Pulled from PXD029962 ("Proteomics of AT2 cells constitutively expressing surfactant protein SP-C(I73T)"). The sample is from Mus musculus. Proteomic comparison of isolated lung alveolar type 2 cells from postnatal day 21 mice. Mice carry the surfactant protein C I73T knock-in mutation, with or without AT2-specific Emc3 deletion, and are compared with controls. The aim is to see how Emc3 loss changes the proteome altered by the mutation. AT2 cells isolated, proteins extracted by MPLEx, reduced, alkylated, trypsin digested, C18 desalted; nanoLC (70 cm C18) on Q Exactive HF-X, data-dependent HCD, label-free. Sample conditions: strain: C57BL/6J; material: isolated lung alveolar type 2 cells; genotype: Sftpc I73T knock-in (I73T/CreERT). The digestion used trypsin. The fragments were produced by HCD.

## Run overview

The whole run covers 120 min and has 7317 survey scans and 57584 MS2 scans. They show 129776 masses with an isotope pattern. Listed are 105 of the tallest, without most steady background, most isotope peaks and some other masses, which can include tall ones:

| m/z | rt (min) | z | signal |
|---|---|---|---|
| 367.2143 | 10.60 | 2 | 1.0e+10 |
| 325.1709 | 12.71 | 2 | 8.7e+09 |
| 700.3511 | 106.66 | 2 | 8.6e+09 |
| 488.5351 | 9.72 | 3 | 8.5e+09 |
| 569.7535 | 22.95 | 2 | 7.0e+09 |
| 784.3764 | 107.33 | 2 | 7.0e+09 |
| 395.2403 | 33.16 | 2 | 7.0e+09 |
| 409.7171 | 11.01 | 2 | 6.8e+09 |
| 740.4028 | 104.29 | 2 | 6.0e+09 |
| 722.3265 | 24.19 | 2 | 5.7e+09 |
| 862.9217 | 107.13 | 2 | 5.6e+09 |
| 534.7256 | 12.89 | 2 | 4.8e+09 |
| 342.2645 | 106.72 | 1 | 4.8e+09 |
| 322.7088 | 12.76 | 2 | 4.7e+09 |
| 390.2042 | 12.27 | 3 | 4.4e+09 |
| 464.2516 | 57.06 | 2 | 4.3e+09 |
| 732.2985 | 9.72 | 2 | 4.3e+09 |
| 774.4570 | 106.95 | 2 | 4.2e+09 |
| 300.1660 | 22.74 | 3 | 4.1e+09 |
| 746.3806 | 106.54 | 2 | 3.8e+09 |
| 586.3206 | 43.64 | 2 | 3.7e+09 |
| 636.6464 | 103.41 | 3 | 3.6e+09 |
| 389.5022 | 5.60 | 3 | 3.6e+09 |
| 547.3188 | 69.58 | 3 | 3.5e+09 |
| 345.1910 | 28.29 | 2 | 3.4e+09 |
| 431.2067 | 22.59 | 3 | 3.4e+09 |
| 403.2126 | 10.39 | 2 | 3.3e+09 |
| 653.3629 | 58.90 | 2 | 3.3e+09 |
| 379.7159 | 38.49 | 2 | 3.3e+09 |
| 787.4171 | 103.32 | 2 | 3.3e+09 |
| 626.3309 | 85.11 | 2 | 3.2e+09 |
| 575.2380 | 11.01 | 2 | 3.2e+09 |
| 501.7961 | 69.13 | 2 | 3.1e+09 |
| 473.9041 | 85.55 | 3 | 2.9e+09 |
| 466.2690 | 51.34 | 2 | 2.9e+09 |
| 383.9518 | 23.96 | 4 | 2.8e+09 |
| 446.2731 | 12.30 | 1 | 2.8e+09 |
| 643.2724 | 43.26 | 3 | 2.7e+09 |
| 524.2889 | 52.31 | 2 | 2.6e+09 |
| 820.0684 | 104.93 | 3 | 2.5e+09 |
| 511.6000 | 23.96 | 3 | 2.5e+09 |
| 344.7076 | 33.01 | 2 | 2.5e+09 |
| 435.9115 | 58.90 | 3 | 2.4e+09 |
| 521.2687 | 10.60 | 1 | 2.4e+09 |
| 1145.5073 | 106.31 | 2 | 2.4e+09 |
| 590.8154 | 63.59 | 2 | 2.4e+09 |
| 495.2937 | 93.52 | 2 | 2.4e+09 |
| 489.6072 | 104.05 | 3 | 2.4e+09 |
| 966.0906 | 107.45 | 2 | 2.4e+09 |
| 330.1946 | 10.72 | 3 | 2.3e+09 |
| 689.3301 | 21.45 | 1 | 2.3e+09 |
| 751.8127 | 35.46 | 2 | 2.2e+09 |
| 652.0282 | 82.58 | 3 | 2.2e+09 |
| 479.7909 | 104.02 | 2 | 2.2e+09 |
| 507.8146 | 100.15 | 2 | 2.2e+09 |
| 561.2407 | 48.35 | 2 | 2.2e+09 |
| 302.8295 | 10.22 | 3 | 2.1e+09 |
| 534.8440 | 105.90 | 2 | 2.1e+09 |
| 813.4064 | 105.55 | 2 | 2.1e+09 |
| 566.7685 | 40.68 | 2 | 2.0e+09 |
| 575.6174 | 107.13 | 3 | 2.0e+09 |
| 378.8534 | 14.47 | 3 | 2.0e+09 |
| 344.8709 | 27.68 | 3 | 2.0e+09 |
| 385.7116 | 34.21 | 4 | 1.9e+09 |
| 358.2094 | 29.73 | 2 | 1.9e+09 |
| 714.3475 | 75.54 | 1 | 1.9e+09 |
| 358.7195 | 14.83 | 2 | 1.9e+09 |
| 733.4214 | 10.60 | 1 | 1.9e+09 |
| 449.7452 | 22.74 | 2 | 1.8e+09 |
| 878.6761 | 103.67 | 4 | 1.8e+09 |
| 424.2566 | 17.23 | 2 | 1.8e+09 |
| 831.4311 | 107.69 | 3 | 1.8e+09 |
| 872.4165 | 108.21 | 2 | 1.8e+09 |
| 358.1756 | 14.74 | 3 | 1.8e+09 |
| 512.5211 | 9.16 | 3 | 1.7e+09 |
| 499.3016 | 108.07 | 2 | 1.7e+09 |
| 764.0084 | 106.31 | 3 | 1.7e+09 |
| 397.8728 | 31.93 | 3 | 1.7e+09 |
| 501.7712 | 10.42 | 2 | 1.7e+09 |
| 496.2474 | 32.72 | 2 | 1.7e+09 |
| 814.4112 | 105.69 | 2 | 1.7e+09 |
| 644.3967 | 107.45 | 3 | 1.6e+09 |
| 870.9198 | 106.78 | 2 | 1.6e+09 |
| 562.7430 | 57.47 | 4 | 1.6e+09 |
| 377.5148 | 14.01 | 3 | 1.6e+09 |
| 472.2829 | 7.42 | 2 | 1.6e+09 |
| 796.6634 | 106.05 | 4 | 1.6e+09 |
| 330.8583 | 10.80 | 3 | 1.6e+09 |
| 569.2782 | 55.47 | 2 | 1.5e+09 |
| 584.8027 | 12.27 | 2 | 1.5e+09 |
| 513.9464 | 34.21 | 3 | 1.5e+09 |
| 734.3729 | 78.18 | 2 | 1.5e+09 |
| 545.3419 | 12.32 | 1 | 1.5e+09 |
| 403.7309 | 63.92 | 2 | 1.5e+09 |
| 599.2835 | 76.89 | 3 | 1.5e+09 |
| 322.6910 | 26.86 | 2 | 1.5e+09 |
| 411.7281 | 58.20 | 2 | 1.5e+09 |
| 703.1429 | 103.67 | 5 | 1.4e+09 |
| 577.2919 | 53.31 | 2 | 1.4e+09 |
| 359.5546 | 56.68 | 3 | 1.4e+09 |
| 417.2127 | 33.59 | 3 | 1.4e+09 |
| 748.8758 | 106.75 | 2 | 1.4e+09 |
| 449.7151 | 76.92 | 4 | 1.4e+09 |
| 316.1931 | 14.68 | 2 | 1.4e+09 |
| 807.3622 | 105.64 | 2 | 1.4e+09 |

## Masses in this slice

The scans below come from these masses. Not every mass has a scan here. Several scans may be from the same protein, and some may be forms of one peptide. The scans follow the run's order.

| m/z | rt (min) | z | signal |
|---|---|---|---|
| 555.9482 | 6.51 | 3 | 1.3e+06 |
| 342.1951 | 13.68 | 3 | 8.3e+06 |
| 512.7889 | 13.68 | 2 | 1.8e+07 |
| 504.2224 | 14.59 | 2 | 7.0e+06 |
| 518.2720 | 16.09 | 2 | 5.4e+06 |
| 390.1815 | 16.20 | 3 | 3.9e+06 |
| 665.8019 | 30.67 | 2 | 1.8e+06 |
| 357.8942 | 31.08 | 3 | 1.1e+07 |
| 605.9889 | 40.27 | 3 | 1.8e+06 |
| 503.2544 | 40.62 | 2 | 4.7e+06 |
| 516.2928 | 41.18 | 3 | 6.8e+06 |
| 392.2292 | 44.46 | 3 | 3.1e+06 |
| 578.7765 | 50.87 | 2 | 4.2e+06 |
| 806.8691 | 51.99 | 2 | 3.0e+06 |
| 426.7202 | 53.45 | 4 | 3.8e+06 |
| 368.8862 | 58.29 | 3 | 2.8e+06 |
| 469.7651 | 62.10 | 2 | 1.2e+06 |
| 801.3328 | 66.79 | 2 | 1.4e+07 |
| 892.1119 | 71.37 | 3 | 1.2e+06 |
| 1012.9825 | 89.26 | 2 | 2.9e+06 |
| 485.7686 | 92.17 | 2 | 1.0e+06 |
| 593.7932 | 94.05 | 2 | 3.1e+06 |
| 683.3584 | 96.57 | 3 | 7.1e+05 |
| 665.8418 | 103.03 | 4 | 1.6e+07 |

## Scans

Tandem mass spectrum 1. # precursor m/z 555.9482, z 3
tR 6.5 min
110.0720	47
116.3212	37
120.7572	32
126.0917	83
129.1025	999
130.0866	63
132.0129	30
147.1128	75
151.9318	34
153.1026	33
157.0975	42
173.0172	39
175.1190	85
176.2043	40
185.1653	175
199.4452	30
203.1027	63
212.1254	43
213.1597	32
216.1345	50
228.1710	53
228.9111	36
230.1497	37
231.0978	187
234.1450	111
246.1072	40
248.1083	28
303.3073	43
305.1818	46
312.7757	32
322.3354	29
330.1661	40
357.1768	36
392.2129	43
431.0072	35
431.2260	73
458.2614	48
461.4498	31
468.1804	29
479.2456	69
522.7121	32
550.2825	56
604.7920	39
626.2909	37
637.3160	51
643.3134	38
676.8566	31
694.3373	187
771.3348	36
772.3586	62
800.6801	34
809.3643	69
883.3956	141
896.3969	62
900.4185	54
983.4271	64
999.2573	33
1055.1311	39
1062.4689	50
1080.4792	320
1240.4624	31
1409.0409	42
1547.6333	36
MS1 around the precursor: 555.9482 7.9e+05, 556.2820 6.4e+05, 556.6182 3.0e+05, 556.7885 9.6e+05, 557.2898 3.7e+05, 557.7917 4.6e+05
Peak labels: y1-H2O (129.1025), y1-NH3 (130.0866), y1 (147.1128), y2-H2O (216.1345), b2 (230.1497), y2 (234.1450), internal SAS (246.1072), y3 (305.1818), internal TEV (330.1661), y4 (392.2129), b4 (458.2614), y5 (479.2456), y6 (550.2825), y13++ (604.7920), y7 (637.3160), y8 (694.3373), y9 (809.3643), y10 (896.3969), y11 (983.4271), y12-H2O (1062.4689), y12 (1080.4792)
Sequence: KTEVKPSSN(+0.98)GSASSASK (confidence 0.99)

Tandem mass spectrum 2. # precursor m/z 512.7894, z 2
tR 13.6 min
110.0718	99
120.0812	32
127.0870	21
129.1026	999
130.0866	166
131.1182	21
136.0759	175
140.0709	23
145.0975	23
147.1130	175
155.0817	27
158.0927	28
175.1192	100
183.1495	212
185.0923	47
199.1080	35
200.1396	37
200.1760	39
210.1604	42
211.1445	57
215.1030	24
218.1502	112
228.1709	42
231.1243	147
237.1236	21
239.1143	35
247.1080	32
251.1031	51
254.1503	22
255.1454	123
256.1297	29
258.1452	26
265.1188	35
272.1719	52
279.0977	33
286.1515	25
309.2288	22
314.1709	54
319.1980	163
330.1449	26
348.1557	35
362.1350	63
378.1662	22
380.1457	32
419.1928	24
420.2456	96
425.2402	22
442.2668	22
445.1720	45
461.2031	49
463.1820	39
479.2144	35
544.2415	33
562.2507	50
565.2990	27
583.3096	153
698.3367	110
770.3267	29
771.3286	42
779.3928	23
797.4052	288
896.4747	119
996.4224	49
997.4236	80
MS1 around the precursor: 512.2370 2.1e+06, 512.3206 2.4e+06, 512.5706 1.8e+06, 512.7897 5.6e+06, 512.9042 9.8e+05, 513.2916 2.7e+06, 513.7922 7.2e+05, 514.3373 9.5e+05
Peak labels: y1-H2O (129.1026), y1-NH3 (130.0866), imm Y (136.0759), y1 (147.1130), y2-H2O (200.1396), a2 (200.1760), b2-H2O (210.1604), b2-NH3 (211.1445), y2 (218.1502), b2 (228.1709), b3-H2O (309.2288), internal VVD (314.1709), y3 (319.1980), internal DYT-H2O (362.1350), internal VDY (378.1662), internal DYT (380.1457), y4 (420.2456), b4-NH3 (425.2402), b4 (442.2668), internal VDYT (479.2144), y5-H2O (565.2990), y5 (583.3096), y6 (698.3367), y7-H2O (779.3928), y7 (797.4052), y8 (896.4747)
Sequence: KVVDYTTAK (confidence 0.99)

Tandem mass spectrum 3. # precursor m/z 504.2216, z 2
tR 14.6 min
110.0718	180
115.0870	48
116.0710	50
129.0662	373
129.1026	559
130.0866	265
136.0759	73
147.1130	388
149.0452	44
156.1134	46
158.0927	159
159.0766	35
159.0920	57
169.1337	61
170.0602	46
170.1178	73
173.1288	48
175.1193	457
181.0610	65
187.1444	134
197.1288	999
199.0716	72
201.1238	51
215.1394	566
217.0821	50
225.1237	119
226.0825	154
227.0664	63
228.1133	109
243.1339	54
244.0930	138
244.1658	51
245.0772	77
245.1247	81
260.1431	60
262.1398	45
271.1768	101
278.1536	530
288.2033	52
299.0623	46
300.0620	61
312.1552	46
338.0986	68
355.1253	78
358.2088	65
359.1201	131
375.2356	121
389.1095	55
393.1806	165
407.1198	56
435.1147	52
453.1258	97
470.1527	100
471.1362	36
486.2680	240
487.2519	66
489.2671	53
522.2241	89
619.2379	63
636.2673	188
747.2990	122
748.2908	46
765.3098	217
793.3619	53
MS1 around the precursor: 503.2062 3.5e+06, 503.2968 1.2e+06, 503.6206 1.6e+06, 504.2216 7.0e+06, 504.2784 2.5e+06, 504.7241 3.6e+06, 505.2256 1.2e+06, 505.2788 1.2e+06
Peak labels: y1-H2O (129.1026), y1-NH3 (130.0866), y1 (147.1130), a2 (215.1394), b2-H2O (225.1237), b2 (243.1339), y2-H2O (260.1431), y2 (278.1536), internal NED (359.1201), y3 (393.1806), y4 (522.2241), y5-NH3 (619.2379), y5 (636.2673), y6-H2O (747.2990), y6 (765.3098)
Sequence: EIENEDMK (confidence 0.99)

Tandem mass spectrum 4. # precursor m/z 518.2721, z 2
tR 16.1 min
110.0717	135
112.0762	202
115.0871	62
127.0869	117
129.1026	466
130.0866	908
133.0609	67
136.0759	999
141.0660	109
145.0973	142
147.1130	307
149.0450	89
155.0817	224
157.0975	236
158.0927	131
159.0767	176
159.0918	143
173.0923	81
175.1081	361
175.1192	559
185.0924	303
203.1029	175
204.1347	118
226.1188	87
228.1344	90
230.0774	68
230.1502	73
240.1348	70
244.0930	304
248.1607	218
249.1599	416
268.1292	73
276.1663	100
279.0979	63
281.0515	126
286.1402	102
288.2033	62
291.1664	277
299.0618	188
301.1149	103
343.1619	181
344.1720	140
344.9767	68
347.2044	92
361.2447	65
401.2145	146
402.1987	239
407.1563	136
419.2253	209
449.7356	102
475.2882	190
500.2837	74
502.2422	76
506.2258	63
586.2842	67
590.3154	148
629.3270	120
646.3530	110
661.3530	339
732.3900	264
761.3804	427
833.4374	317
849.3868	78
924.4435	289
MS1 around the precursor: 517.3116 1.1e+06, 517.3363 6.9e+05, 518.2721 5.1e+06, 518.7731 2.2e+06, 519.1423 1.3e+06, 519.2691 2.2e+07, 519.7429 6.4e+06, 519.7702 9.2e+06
Peak labels: y1-H2O (129.1026), y1-NH3 (130.0866), y1 (147.1130), a2 (175.1081), b2-H2O (185.0924), b2 (203.1029), y2-H2O (230.1502), y2 (248.1607), b3-H2O (286.1402), internal ADN (301.1149), internal DNL (343.1619), y3 (361.2447), y4 (475.2882), y5 (590.3154), y6 (661.3530), y7 (732.3900), y8 (833.4374)
Sequence: TTTAADNLTK (confidence 0.99)

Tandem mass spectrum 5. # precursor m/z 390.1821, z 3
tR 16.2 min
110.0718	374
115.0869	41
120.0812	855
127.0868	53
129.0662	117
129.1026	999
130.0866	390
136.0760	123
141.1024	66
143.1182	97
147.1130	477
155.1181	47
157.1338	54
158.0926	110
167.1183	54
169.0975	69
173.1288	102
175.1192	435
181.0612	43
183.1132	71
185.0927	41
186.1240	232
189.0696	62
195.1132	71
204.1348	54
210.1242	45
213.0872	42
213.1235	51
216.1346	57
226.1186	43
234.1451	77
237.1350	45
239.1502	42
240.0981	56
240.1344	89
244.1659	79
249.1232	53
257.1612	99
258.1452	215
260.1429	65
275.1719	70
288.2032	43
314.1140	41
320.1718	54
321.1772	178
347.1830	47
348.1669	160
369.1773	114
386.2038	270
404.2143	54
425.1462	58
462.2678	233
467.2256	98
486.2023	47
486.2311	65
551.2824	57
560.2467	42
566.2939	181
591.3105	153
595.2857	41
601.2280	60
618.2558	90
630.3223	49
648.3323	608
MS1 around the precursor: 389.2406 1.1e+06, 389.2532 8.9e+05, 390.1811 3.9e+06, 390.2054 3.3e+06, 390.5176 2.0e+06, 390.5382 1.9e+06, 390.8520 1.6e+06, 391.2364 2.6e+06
Peak labels: imm F (120.0812), y1-H2O (129.1026), y1-NH3 (130.0866), y1 (147.1130), y2-H2O (257.1612), y2-NH3 (258.1452), b2 (260.1429), y2 (275.1719), y3-H2O (386.2038), y3 (404.2143), b4-NH3 (486.2023), y4 (551.2824), b5-NH3 (601.2280), b5 (618.2558)
Sequence: KMENDFEQK (confidence 0.99)

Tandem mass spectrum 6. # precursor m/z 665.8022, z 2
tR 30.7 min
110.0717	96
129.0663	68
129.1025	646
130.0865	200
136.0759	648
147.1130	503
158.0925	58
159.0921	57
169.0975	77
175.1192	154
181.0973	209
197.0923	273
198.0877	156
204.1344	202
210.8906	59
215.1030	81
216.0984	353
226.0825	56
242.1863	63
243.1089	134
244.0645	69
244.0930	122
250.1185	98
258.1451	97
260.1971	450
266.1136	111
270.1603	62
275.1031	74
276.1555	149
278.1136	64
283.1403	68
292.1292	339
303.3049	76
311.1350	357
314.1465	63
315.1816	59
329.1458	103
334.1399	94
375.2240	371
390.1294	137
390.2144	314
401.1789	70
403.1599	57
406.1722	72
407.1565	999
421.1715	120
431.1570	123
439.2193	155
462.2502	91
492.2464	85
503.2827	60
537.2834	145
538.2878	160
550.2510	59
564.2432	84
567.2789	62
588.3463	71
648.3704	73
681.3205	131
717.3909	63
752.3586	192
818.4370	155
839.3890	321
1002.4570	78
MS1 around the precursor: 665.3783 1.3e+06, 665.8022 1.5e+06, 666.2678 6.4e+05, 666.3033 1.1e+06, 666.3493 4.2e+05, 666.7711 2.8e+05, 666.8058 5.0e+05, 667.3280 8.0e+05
Peak labels: y1-H2O (129.1025), y1-NH3 (130.0865), imm Y (136.0759), y1 (147.1130), b2-H2O (197.0923), b2 (215.1030), y2-H2O (258.1451), y2 (276.1555), b3-H2O (311.1350), internal ANQ (314.1465), b3 (329.1458), internal SANQ (401.1789), internal QYE-H2O (403.1599), internal NQY (406.1722), internal QYE (421.1715), y3 (439.2193), y4-NH3 (550.2510), y4 (567.2789), y5 (681.3205), y6 (752.3586), y7 (839.3890), y8 (1002.4570)
Sequence: (+42.01)-ATNYSANQYEK (confidence 0.99)

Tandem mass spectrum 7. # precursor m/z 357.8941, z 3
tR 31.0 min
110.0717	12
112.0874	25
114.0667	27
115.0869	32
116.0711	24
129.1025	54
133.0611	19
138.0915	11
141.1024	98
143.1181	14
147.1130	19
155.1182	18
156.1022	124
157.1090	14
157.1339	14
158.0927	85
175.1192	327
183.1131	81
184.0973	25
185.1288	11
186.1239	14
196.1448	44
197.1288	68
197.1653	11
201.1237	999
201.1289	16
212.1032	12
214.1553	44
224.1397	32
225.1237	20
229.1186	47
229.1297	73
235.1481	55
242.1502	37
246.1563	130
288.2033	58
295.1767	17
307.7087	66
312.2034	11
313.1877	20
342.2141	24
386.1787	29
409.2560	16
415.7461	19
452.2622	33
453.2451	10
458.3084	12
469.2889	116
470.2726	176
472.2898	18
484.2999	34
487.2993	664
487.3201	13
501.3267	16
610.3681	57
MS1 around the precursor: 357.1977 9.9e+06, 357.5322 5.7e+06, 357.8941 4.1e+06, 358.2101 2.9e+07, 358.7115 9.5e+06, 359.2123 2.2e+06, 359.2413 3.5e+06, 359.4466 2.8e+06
Peak labels: imm R-NH3 (112.0874), y1-H2O (157.1090), y1-NH3 (158.0927), y1 (175.1192), y5++ (307.7087), y7++ (415.7461), y8++ (472.2898), y4-NH3 (484.2999), y4 (501.3267)
Sequence: KLTDIGIRR (confidence 0.90)

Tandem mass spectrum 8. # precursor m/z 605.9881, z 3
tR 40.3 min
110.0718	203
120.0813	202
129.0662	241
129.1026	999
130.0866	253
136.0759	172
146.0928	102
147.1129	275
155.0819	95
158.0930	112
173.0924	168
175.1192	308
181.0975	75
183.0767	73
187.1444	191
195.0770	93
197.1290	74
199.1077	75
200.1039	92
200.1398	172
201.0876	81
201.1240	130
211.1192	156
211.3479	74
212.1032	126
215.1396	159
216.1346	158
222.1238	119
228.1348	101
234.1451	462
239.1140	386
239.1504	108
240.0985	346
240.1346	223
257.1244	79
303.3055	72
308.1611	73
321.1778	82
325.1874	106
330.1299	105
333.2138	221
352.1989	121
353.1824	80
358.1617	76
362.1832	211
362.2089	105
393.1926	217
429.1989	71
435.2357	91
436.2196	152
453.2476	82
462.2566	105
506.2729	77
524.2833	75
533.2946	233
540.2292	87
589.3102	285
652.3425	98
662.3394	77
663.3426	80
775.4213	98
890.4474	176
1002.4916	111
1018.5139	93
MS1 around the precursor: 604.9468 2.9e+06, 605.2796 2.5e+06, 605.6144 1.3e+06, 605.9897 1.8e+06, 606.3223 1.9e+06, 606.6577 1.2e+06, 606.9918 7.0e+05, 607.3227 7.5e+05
Peak labels: y1-H2O (129.1026), y1-NH3 (130.0866), y1 (147.1129), y2-H2O (216.1346), y2 (234.1451), b2-H2O (239.1140), b2-NH3 (240.0985), b2 (257.1244), internal EAE (330.1299), y3 (333.2138), b3-H2O (352.1989), b3-NH3 (353.1824), internal DLE (358.1617), internal DLEA (429.1989), b4-H2O (453.2476), y4 (462.2566), b5-H2O (524.2833), y5 (533.2946), b6-H2O (652.3425), y6 (662.3394), y7 (775.4213), y8 (890.4474), y9 (1018.5139)
Sequence: QQITAQKQDLEAEVSK (confidence 0.99)

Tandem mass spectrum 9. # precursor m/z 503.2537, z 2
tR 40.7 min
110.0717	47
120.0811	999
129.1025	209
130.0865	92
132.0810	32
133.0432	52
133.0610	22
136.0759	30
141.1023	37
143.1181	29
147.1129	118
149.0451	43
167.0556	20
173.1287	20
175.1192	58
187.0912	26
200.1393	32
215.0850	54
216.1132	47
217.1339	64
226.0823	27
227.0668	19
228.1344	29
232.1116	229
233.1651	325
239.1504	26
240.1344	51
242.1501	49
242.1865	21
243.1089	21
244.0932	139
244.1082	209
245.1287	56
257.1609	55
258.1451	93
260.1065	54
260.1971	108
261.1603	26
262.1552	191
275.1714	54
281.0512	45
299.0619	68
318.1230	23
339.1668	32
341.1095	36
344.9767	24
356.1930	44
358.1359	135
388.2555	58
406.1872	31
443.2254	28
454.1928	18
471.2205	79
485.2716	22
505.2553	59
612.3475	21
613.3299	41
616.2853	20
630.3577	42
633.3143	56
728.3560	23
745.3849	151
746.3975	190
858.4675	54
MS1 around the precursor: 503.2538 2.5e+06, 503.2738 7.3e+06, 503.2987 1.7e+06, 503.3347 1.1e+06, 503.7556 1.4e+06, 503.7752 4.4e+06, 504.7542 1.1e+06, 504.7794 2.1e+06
Peak labels: a1 (133.0432), y1 (175.1192), a2 (232.1116), b2 (260.1065), y2-NH3 (318.1230), y3 (406.1872), y4 (505.2553), y5-NH3 (616.2853), y5 (633.3143), y6 (746.3975)
Sequence: C(+57.02)VLQVAC(+57.02)R (confidence 0.99)

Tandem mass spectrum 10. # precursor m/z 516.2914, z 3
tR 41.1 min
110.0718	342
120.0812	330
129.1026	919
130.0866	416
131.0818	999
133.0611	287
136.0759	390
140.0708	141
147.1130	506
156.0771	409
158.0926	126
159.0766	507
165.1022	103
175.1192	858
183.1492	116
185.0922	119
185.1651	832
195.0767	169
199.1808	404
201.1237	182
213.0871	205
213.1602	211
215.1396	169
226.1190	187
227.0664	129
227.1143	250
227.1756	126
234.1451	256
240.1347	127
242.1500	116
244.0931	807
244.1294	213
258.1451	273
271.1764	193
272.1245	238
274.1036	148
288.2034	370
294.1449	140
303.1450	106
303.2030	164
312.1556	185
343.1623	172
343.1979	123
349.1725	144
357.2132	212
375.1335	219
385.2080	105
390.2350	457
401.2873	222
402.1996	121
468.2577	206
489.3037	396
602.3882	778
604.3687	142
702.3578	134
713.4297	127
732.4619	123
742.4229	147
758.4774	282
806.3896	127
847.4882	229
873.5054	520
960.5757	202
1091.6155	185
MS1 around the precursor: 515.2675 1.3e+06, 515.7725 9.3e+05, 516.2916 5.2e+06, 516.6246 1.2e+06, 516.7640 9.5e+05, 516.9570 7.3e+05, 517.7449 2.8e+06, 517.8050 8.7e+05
Peak labels: y1-H2O (129.1026), y1-NH3 (130.0866), y1 (147.1130), a2 (185.1651), b2 (213.1602), y2-H2O (258.1451), y3-H2O (357.2132), y5 (604.3687), y6 (732.4619), y7 (847.4882), y8 (960.5757), y9 (1091.6155)
Sequence: LVDQMIDKTKVEK (confidence 0.99)

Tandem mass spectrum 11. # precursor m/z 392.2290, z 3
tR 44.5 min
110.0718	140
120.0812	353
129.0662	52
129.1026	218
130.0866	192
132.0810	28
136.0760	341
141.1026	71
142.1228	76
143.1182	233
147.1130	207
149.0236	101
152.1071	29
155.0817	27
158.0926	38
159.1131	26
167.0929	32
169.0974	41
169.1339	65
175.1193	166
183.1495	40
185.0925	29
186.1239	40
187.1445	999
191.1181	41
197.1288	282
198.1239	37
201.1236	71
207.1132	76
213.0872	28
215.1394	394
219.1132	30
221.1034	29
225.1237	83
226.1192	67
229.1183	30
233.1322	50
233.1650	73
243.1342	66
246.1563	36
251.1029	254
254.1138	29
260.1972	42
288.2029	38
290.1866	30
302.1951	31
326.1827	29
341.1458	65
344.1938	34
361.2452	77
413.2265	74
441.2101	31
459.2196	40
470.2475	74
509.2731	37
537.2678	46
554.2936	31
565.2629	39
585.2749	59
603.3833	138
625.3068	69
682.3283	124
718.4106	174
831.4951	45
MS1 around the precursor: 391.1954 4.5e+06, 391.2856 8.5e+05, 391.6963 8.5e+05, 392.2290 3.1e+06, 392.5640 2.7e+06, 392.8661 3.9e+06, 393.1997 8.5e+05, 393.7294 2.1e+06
Peak labels: y1-H2O (129.1026), y1-NH3 (130.0866), y1 (147.1130), a2 (187.1445), b2-H2O (197.1288), b2 (215.1394), y2 (260.1972), y5++ (302.1951), internal GK(+57.02)T-H2O (326.1827), internal GK(+57.02)T (344.1938), y3 (361.2452), internal DGK(+57.02)T (459.2196), y5 (603.3833), y6 (718.4106), y7 (831.4951)
Sequence: TIELDGK(+57.02)TIK (confidence 0.75)

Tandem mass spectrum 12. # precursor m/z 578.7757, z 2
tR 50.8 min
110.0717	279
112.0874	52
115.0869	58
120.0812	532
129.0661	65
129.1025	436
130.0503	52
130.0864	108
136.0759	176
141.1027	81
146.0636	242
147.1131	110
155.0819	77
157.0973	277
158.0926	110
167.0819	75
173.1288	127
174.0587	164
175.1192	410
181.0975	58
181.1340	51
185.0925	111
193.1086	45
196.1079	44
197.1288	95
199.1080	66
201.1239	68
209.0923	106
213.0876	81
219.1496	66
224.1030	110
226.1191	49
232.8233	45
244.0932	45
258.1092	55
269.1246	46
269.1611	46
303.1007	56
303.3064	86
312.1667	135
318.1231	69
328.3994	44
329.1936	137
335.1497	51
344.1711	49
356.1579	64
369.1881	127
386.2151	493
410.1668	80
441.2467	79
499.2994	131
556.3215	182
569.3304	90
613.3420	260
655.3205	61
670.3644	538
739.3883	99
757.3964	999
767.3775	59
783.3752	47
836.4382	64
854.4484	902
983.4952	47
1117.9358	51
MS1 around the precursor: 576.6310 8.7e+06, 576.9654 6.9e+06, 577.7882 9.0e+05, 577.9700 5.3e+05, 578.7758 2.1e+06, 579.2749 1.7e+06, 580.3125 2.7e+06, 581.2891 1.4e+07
Peak labels: imm R-NH3 (112.0874), a1 (146.0636), internal GP (155.0819), internal PS-CO (157.0973), y1-NH3 (158.0926), internal PS-H2O (167.0819), b1 (174.0587), y1 (175.1192), internal PS (185.0925), b2 (303.1007), y3-NH3 (312.1667), y3 (329.1936), internal PSGGG (356.1579), y4-NH3 (369.1881), y4 (386.2151), y5 (499.2994), y6 (556.3215), y7 (613.3420), y8 (670.3644), y9-H2O (739.3883), y9 (757.3964), y10-H2O (836.4382), y10 (854.4484), y11 (983.4952)
Sequence: (+42.01)-MEPSGGGLGPGR (confidence 0.99)

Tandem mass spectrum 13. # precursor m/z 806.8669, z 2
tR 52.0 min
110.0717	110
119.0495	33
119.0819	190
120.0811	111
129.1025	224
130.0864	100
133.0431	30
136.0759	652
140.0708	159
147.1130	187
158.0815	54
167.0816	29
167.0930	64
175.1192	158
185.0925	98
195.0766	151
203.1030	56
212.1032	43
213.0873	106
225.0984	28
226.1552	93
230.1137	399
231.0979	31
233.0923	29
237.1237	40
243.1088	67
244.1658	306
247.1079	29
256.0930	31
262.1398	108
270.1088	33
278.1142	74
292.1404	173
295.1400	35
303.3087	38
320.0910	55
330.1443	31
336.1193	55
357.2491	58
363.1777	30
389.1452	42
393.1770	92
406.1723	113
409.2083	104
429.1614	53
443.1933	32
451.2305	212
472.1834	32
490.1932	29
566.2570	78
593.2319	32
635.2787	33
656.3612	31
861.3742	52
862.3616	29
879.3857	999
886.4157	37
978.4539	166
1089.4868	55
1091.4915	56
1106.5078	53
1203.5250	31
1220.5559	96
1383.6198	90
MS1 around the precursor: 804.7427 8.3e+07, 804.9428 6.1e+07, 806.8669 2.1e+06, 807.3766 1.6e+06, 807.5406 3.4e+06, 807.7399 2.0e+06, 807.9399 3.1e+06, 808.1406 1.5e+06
Peak labels: imm F (120.0811), imm Y (136.0759), internal PS-H2O (167.0816), y1 (175.1192), internal PS (185.0925), b2-H2O (212.1032), b2-NH3 (213.0873), b2 (230.1137), internal NQ (243.1088), internal YN (278.1142), b3 (393.1770), internal QYN (406.1723), internal PSED (429.1614), y3 (451.2305), b4-NH3 (490.1932), y4 (566.2570), b5 (635.2787), y7-H2O (861.3742), y7-NH3 (862.3616), y7 (879.3857), y8 (978.4539), y9-NH3 (1089.4868), y9 (1106.5078), y10-NH3 (1203.5250), y10 (1220.5559), y11 (1383.6198)
Sequence: TQYNQVPSEDFER (confidence 0.99)

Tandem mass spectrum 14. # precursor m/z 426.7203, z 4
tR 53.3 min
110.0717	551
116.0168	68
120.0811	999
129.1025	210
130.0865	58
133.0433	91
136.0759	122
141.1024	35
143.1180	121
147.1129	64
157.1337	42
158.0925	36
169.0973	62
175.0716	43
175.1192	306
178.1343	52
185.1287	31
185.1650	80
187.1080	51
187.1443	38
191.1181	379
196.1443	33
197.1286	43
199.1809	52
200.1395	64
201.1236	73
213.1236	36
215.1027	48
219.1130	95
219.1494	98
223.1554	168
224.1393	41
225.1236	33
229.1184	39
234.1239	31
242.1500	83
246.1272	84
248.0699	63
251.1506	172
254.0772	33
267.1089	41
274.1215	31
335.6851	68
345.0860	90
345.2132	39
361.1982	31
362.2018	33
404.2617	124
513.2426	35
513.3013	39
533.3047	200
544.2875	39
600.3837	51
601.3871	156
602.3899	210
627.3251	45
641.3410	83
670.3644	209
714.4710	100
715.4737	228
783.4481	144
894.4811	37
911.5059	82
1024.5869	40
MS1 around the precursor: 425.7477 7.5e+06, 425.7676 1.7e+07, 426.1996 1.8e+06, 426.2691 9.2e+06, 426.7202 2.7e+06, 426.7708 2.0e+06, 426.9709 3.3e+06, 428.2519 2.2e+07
Peak labels: imm H (110.0717), imm F (120.0811), imm C(cam) (133.0433), y1-NH3 (158.0925), y1 (175.1192), internal VD-CO (187.1080), a2 (191.1181), internal VD (215.1027), b2 (219.1130), internal LH-CO (223.1554), internal LQ (242.1500), internal C(+57.02)L-CO (246.1272), internal SC(+57.02) (248.0699), internal LH (251.1506), internal HE (267.1089), internal C(+57.02)L (274.1215), y5++ (335.6851), y3 (404.2617), y4 (533.3047), y10-H2O++ (627.3251), y5 (670.3644), y6 (783.4481), y7-NH3 (894.4811), y7 (911.5059), y8 (1024.5869)
Sequence: AFVDSC(+57.02)LQLHETKR (confidence 0.99)

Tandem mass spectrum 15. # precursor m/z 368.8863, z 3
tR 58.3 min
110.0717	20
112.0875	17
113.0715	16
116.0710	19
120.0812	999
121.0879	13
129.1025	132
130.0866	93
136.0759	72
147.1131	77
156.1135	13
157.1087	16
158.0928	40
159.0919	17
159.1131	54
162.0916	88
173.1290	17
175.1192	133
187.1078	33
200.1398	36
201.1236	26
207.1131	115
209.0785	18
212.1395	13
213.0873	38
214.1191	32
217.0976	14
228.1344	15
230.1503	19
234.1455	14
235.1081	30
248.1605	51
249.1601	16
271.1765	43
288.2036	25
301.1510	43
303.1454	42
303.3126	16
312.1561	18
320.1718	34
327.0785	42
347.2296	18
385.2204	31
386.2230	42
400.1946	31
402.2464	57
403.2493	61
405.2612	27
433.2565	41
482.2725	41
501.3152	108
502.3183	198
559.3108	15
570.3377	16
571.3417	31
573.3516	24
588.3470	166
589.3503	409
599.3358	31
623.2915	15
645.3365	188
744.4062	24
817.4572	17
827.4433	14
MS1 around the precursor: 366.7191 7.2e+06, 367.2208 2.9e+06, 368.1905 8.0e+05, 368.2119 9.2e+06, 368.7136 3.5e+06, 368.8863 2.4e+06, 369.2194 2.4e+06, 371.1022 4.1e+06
Peak labels: imm R-NH3 (112.0875), y2-NH3++ (116.0710), y1-H2O (129.1025), y1-NH3 (130.0866), imm Y (136.0759), y1 (147.1131), y2-H2O (230.1503), y2 (248.1605), a2 (249.1601), y3 (347.2296), a3 (405.2612), b3 (433.2565), y5 (559.3108)
Sequence: LYRLPDVTK (confidence 0.90)

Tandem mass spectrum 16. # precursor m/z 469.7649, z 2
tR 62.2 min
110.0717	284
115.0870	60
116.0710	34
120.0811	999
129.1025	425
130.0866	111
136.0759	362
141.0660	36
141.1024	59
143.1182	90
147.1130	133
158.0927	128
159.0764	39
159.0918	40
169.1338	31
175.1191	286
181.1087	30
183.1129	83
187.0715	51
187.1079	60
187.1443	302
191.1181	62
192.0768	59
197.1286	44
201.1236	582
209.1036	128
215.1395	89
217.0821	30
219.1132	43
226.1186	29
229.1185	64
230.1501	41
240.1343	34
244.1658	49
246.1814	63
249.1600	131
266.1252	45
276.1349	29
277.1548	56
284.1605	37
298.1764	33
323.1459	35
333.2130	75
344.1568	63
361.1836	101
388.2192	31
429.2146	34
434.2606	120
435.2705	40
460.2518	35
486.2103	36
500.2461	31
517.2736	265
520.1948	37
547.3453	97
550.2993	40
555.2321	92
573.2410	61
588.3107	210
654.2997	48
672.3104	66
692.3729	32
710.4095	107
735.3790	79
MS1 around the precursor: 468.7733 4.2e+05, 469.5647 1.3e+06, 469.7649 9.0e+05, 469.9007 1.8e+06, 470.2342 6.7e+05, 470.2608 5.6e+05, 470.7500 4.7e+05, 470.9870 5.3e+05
Peak labels: y1-H2O (129.1025), y1-NH3 (130.0866), imm Y (136.0759), y1 (147.1130), a2 (201.1236), b2 (229.1185), y2 (246.1814), y3 (333.2130), y4 (434.2606), y5 (547.3453), y6 (710.4095)
Sequence: DLYITSVK (confidence 0.99)

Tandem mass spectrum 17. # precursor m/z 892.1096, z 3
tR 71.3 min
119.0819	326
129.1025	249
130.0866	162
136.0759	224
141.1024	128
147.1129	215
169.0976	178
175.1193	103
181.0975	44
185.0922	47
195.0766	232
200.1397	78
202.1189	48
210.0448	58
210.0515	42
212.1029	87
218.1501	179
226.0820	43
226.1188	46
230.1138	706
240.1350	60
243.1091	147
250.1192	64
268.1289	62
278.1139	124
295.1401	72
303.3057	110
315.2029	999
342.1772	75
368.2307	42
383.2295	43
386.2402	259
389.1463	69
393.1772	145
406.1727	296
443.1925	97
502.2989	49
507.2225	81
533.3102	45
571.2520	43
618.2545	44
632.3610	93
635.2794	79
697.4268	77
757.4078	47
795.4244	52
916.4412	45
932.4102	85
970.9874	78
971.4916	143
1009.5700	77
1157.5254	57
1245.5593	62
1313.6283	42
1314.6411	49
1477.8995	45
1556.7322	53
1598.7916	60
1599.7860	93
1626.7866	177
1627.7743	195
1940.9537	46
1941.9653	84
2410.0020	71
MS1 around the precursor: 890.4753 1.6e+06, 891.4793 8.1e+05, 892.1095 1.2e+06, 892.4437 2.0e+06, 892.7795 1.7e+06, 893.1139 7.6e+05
Against scan 13, this peptide measures about 1061.59 Da heavier. Recurring here: that scan's b2, b3 and b5.
Peak labels: y1-H2O (129.1025), y1-NH3 (130.0866), imm Y (136.0759), internal AP-CO (141.1024), y1 (147.1129), internal AP (169.0976), internal PS (185.0922), y2-H2O (200.1397), a2 (202.1189), b2-H2O (212.1029), y2 (218.1501), internal PQ (226.1188), b2 (230.1138), internal APA (240.1350), internal NQ (243.1091), internal YN-CO (250.1192), internal YN (278.1139), y3 (315.2029), internal NQV (342.1772), y4-H2O (368.2307), internal PTLA (383.2295), y4 (386.2402), b3 (393.1772), internal QYN (406.1727), b4 (507.2225), b5-NH3 (618.2545), b5 (635.2794), y7 (697.4268), y18++ (970.9874), y18++ 13C (971.4916), y10 (1009.5700)
Sequence: TQYNQVPSEDFERAPQSPTLAPAK (confidence 0.90)

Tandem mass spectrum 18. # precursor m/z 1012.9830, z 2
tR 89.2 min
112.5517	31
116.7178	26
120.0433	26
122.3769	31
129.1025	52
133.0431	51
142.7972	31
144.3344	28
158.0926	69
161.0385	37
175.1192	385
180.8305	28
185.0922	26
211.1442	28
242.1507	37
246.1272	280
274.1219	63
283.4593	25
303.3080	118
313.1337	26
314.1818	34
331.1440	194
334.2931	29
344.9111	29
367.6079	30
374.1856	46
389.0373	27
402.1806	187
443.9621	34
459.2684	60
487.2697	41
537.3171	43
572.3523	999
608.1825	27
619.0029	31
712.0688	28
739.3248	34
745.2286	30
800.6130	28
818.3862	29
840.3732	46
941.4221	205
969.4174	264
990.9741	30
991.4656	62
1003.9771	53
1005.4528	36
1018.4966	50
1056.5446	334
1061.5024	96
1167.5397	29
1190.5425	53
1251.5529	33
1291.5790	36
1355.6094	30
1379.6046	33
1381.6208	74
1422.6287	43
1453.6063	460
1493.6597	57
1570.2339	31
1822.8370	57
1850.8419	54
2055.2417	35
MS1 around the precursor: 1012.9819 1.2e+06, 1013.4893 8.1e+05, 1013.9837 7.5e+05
Peak labels: a1 (133.0431), y1-NH3 (158.0926), y1 (175.1192), internal LQ (242.1507), a2 (246.1272), b2 (274.1219), b3-H2O (313.1337), y3-NH3 (314.1818), b3 (331.1440), a4 (374.1856), b4 (402.1806), y4 (459.2684), y5 (572.3523), b8 (818.3862), a9 (941.4221), b9 (969.4174), prec-H2O++ (1003.9771), y11 (1056.5446), y12-NH3 (1190.5425), b13 (1251.5529), y14-NH3 (1422.6287), b15 (1453.6063), y15-NH3 (1493.6597), a19 (1822.8370), b19 (1850.8419)
Sequence: C(+57.02)IGAIAMTEPGAGSDLQGVR + a sodium ion in place of a proton (+21.982 Da) (site open) (confidence 0.40)

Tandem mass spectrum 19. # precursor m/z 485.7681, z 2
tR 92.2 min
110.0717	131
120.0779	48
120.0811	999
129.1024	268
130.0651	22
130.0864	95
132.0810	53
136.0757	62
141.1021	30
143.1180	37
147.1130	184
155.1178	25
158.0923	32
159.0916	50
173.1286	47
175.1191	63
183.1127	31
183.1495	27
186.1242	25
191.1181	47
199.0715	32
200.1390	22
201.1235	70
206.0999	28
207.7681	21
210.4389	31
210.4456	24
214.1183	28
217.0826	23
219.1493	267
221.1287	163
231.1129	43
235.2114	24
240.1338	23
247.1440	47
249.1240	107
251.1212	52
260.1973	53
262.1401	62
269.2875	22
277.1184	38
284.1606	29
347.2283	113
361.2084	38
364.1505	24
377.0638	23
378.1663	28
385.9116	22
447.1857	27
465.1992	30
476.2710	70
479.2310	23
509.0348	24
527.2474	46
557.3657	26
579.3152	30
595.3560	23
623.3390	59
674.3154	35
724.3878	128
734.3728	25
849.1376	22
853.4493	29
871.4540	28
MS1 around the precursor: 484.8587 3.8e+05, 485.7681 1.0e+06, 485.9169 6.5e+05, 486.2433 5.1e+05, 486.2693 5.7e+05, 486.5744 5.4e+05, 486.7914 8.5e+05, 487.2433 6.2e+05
Peak labels: imm F (120.0811), y1-H2O (129.1024), y1-NH3 (130.0864), y1 (147.1130), internal SL-CO (173.1286), internal SL-H2O (183.1127), internal ES-H2O (199.0715), internal SL (201.1235), internal ES (217.0826), a2 (219.1493), internal FT-CO (221.1287), internal FT-H2O (231.1129), b2 (247.1440), internal FT (249.1240), y2 (260.1973), internal FE (277.1184), y3 (347.2283), internal FES (364.1505), internal TFE (378.1663), internal TFES (465.1992), y4 (476.2710), y5 (623.3390), y6 (724.3878), y7-H2O (853.4493), y7 (871.4540)
Sequence: VFTFESLK (confidence 0.99)

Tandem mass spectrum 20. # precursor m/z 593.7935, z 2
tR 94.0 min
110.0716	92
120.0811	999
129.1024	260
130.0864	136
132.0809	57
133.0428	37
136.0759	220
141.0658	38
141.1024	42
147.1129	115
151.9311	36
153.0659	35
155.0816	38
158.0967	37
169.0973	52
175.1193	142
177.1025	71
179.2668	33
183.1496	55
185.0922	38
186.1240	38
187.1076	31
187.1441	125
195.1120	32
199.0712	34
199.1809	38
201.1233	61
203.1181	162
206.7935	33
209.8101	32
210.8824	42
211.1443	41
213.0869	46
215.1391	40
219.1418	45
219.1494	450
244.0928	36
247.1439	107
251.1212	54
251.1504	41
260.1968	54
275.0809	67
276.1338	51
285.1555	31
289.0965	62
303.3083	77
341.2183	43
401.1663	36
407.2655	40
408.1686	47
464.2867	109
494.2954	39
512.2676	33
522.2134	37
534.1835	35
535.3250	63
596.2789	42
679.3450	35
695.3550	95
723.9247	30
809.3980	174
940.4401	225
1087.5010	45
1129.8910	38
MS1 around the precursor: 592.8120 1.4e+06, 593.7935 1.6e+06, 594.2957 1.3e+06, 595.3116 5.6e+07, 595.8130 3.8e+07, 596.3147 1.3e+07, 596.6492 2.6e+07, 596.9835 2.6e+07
Peak labels: imm F (120.0811), y1-H2O (129.1024), y1-NH3 (130.0864), imm C(cam) (133.0428), y1 (147.1129), a2 (219.1494), b2 (247.1439), y2 (260.1968), internal NC(+57.02) (275.0809), internal AGF (276.1338), internal C(+57.02)AG (289.0965), y3 (407.2655), y4 (464.2867), y5 (535.3250), y6 (695.3550), y7 (809.3980), y8 (940.4401), y9 (1087.5010)
Sequence: VFMNC(+57.02)AGFLK (confidence 0.99)

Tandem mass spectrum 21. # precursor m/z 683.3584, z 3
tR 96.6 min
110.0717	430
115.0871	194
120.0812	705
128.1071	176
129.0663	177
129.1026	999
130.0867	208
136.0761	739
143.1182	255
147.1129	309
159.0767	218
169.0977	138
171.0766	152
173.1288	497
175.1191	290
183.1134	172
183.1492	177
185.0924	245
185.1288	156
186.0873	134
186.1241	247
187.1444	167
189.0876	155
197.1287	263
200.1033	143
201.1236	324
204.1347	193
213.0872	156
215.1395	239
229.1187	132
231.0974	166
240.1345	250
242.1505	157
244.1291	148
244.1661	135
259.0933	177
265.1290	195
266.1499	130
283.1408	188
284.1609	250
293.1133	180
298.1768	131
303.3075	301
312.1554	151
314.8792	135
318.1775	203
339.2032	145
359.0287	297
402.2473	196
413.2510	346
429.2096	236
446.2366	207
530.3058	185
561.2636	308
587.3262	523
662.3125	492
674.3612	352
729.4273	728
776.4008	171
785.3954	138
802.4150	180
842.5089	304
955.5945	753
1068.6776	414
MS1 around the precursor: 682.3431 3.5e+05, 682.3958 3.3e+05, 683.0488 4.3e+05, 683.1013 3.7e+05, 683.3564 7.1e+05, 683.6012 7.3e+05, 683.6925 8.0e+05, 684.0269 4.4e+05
Peak labels: y1-H2O (129.1026), y1-NH3 (130.0867), y1 (147.1129), a2 (173.1288), b2-H2O (183.1134), y2-H2O (186.1241), b2 (201.1236), y2 (204.1347), b3-H2O (284.1609), y3 (318.1775), y4-NH3 (429.2096), y4 (446.2366), y5 (561.2636), y6 (662.3125)
Sequence: VTTSLQALATGTELTDQNGK (confidence 0.90)

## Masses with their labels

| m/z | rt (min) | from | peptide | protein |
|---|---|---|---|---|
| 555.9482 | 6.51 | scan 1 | KTEVKPSSN(+0.98)GSASSASK | Tmem38b |
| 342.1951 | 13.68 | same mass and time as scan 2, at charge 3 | KVVDYTTAK | Rab1a |
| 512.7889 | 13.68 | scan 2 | KVVDYTTAK | Rab1a |
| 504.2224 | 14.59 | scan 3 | EIENEDMK | Diaph1 |
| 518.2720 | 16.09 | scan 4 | TTTAADNLTK | Cfap126 |
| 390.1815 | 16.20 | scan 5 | KMENDFEQK | Diaph1 |
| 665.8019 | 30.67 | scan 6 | (+42.01)-ATNYSANQYEK | Cfap126 |
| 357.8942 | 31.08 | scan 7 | KLTDIGIRR | a variant or close relative of Acadl |
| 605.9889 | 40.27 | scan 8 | QQITAQKQDLEAEVSK | Diaph1 |
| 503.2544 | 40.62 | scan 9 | C(+57.02)VLQVAC(+57.02)R | Vrk3 |
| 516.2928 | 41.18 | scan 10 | LVDQMIDKTKVEK | Diaph1 |
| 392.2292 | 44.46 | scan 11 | TIELDGK(+57.02)TIK (uncertain) | Rab1a (or a close relative), if the peptide is right |
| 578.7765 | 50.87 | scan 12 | (+42.01)-MEPSGGGLGPGR | Diaph1 |
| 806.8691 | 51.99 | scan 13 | TQYNQVPSEDFER | Cxadr |
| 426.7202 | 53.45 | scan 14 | AFVDSC(+57.02)LQLHETKR | Acadl |
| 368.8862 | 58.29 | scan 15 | LYRLPDVTK | Nmt2 |
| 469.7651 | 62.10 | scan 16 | DLYITSVK | Ift80 |
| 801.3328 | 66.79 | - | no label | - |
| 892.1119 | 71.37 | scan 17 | TQYNQVPSEDFERAPQSPTLAPAK | Cxadr |
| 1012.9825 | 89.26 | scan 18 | C(+57.02)IGAIAMTEPGAGSDLQGVR, carrying a sodium ion in place of a proton (+21.982 Da) at an undetermined site (only a guess) | Acadl, if the peptide is right |
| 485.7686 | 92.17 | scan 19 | VFTFESLK | Spag17 |
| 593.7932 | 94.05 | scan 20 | VFMNC(+57.02)AGFLK | Supt6h |
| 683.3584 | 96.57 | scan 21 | VTTSLQALATGTELTDQNGK | Vrk3 |
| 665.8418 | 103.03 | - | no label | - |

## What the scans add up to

- Scans 3, 5, 8, 10 and 12: 5 peptides of Protein diaphanous homolog 1 (Diaph1, O08808). These scans cover residues 1-12, 343-350, 455-467, 495-503 and 519-534 of its 1255 residues.
- Scans 4 and 6: 2 peptides of Protein Flattop (Cfap126, Q6P8X9). These scans cover residues 2-12 and 85-94 of its 189 residues.
- Scans 7 and 14: 2 peptides of Long-chain specific acyl-CoA dehydrogenase, mitochondrial (Acadl, P51174) or of its close relatives. Scan 18 may belong here too.
- Scans 9 and 21: 2 peptides of Serine/threonine-protein kinase VRK3 (Vrk3, Q8K3G5). These scans cover residues 124-143 and 261-268 of its 453 residues.
- Scans 13 and 17: 2 peptides of Coxsackievirus and adenovirus receptor homolog (Cxadr, P97792). These scans cover residues 316-339 of its 365 residues.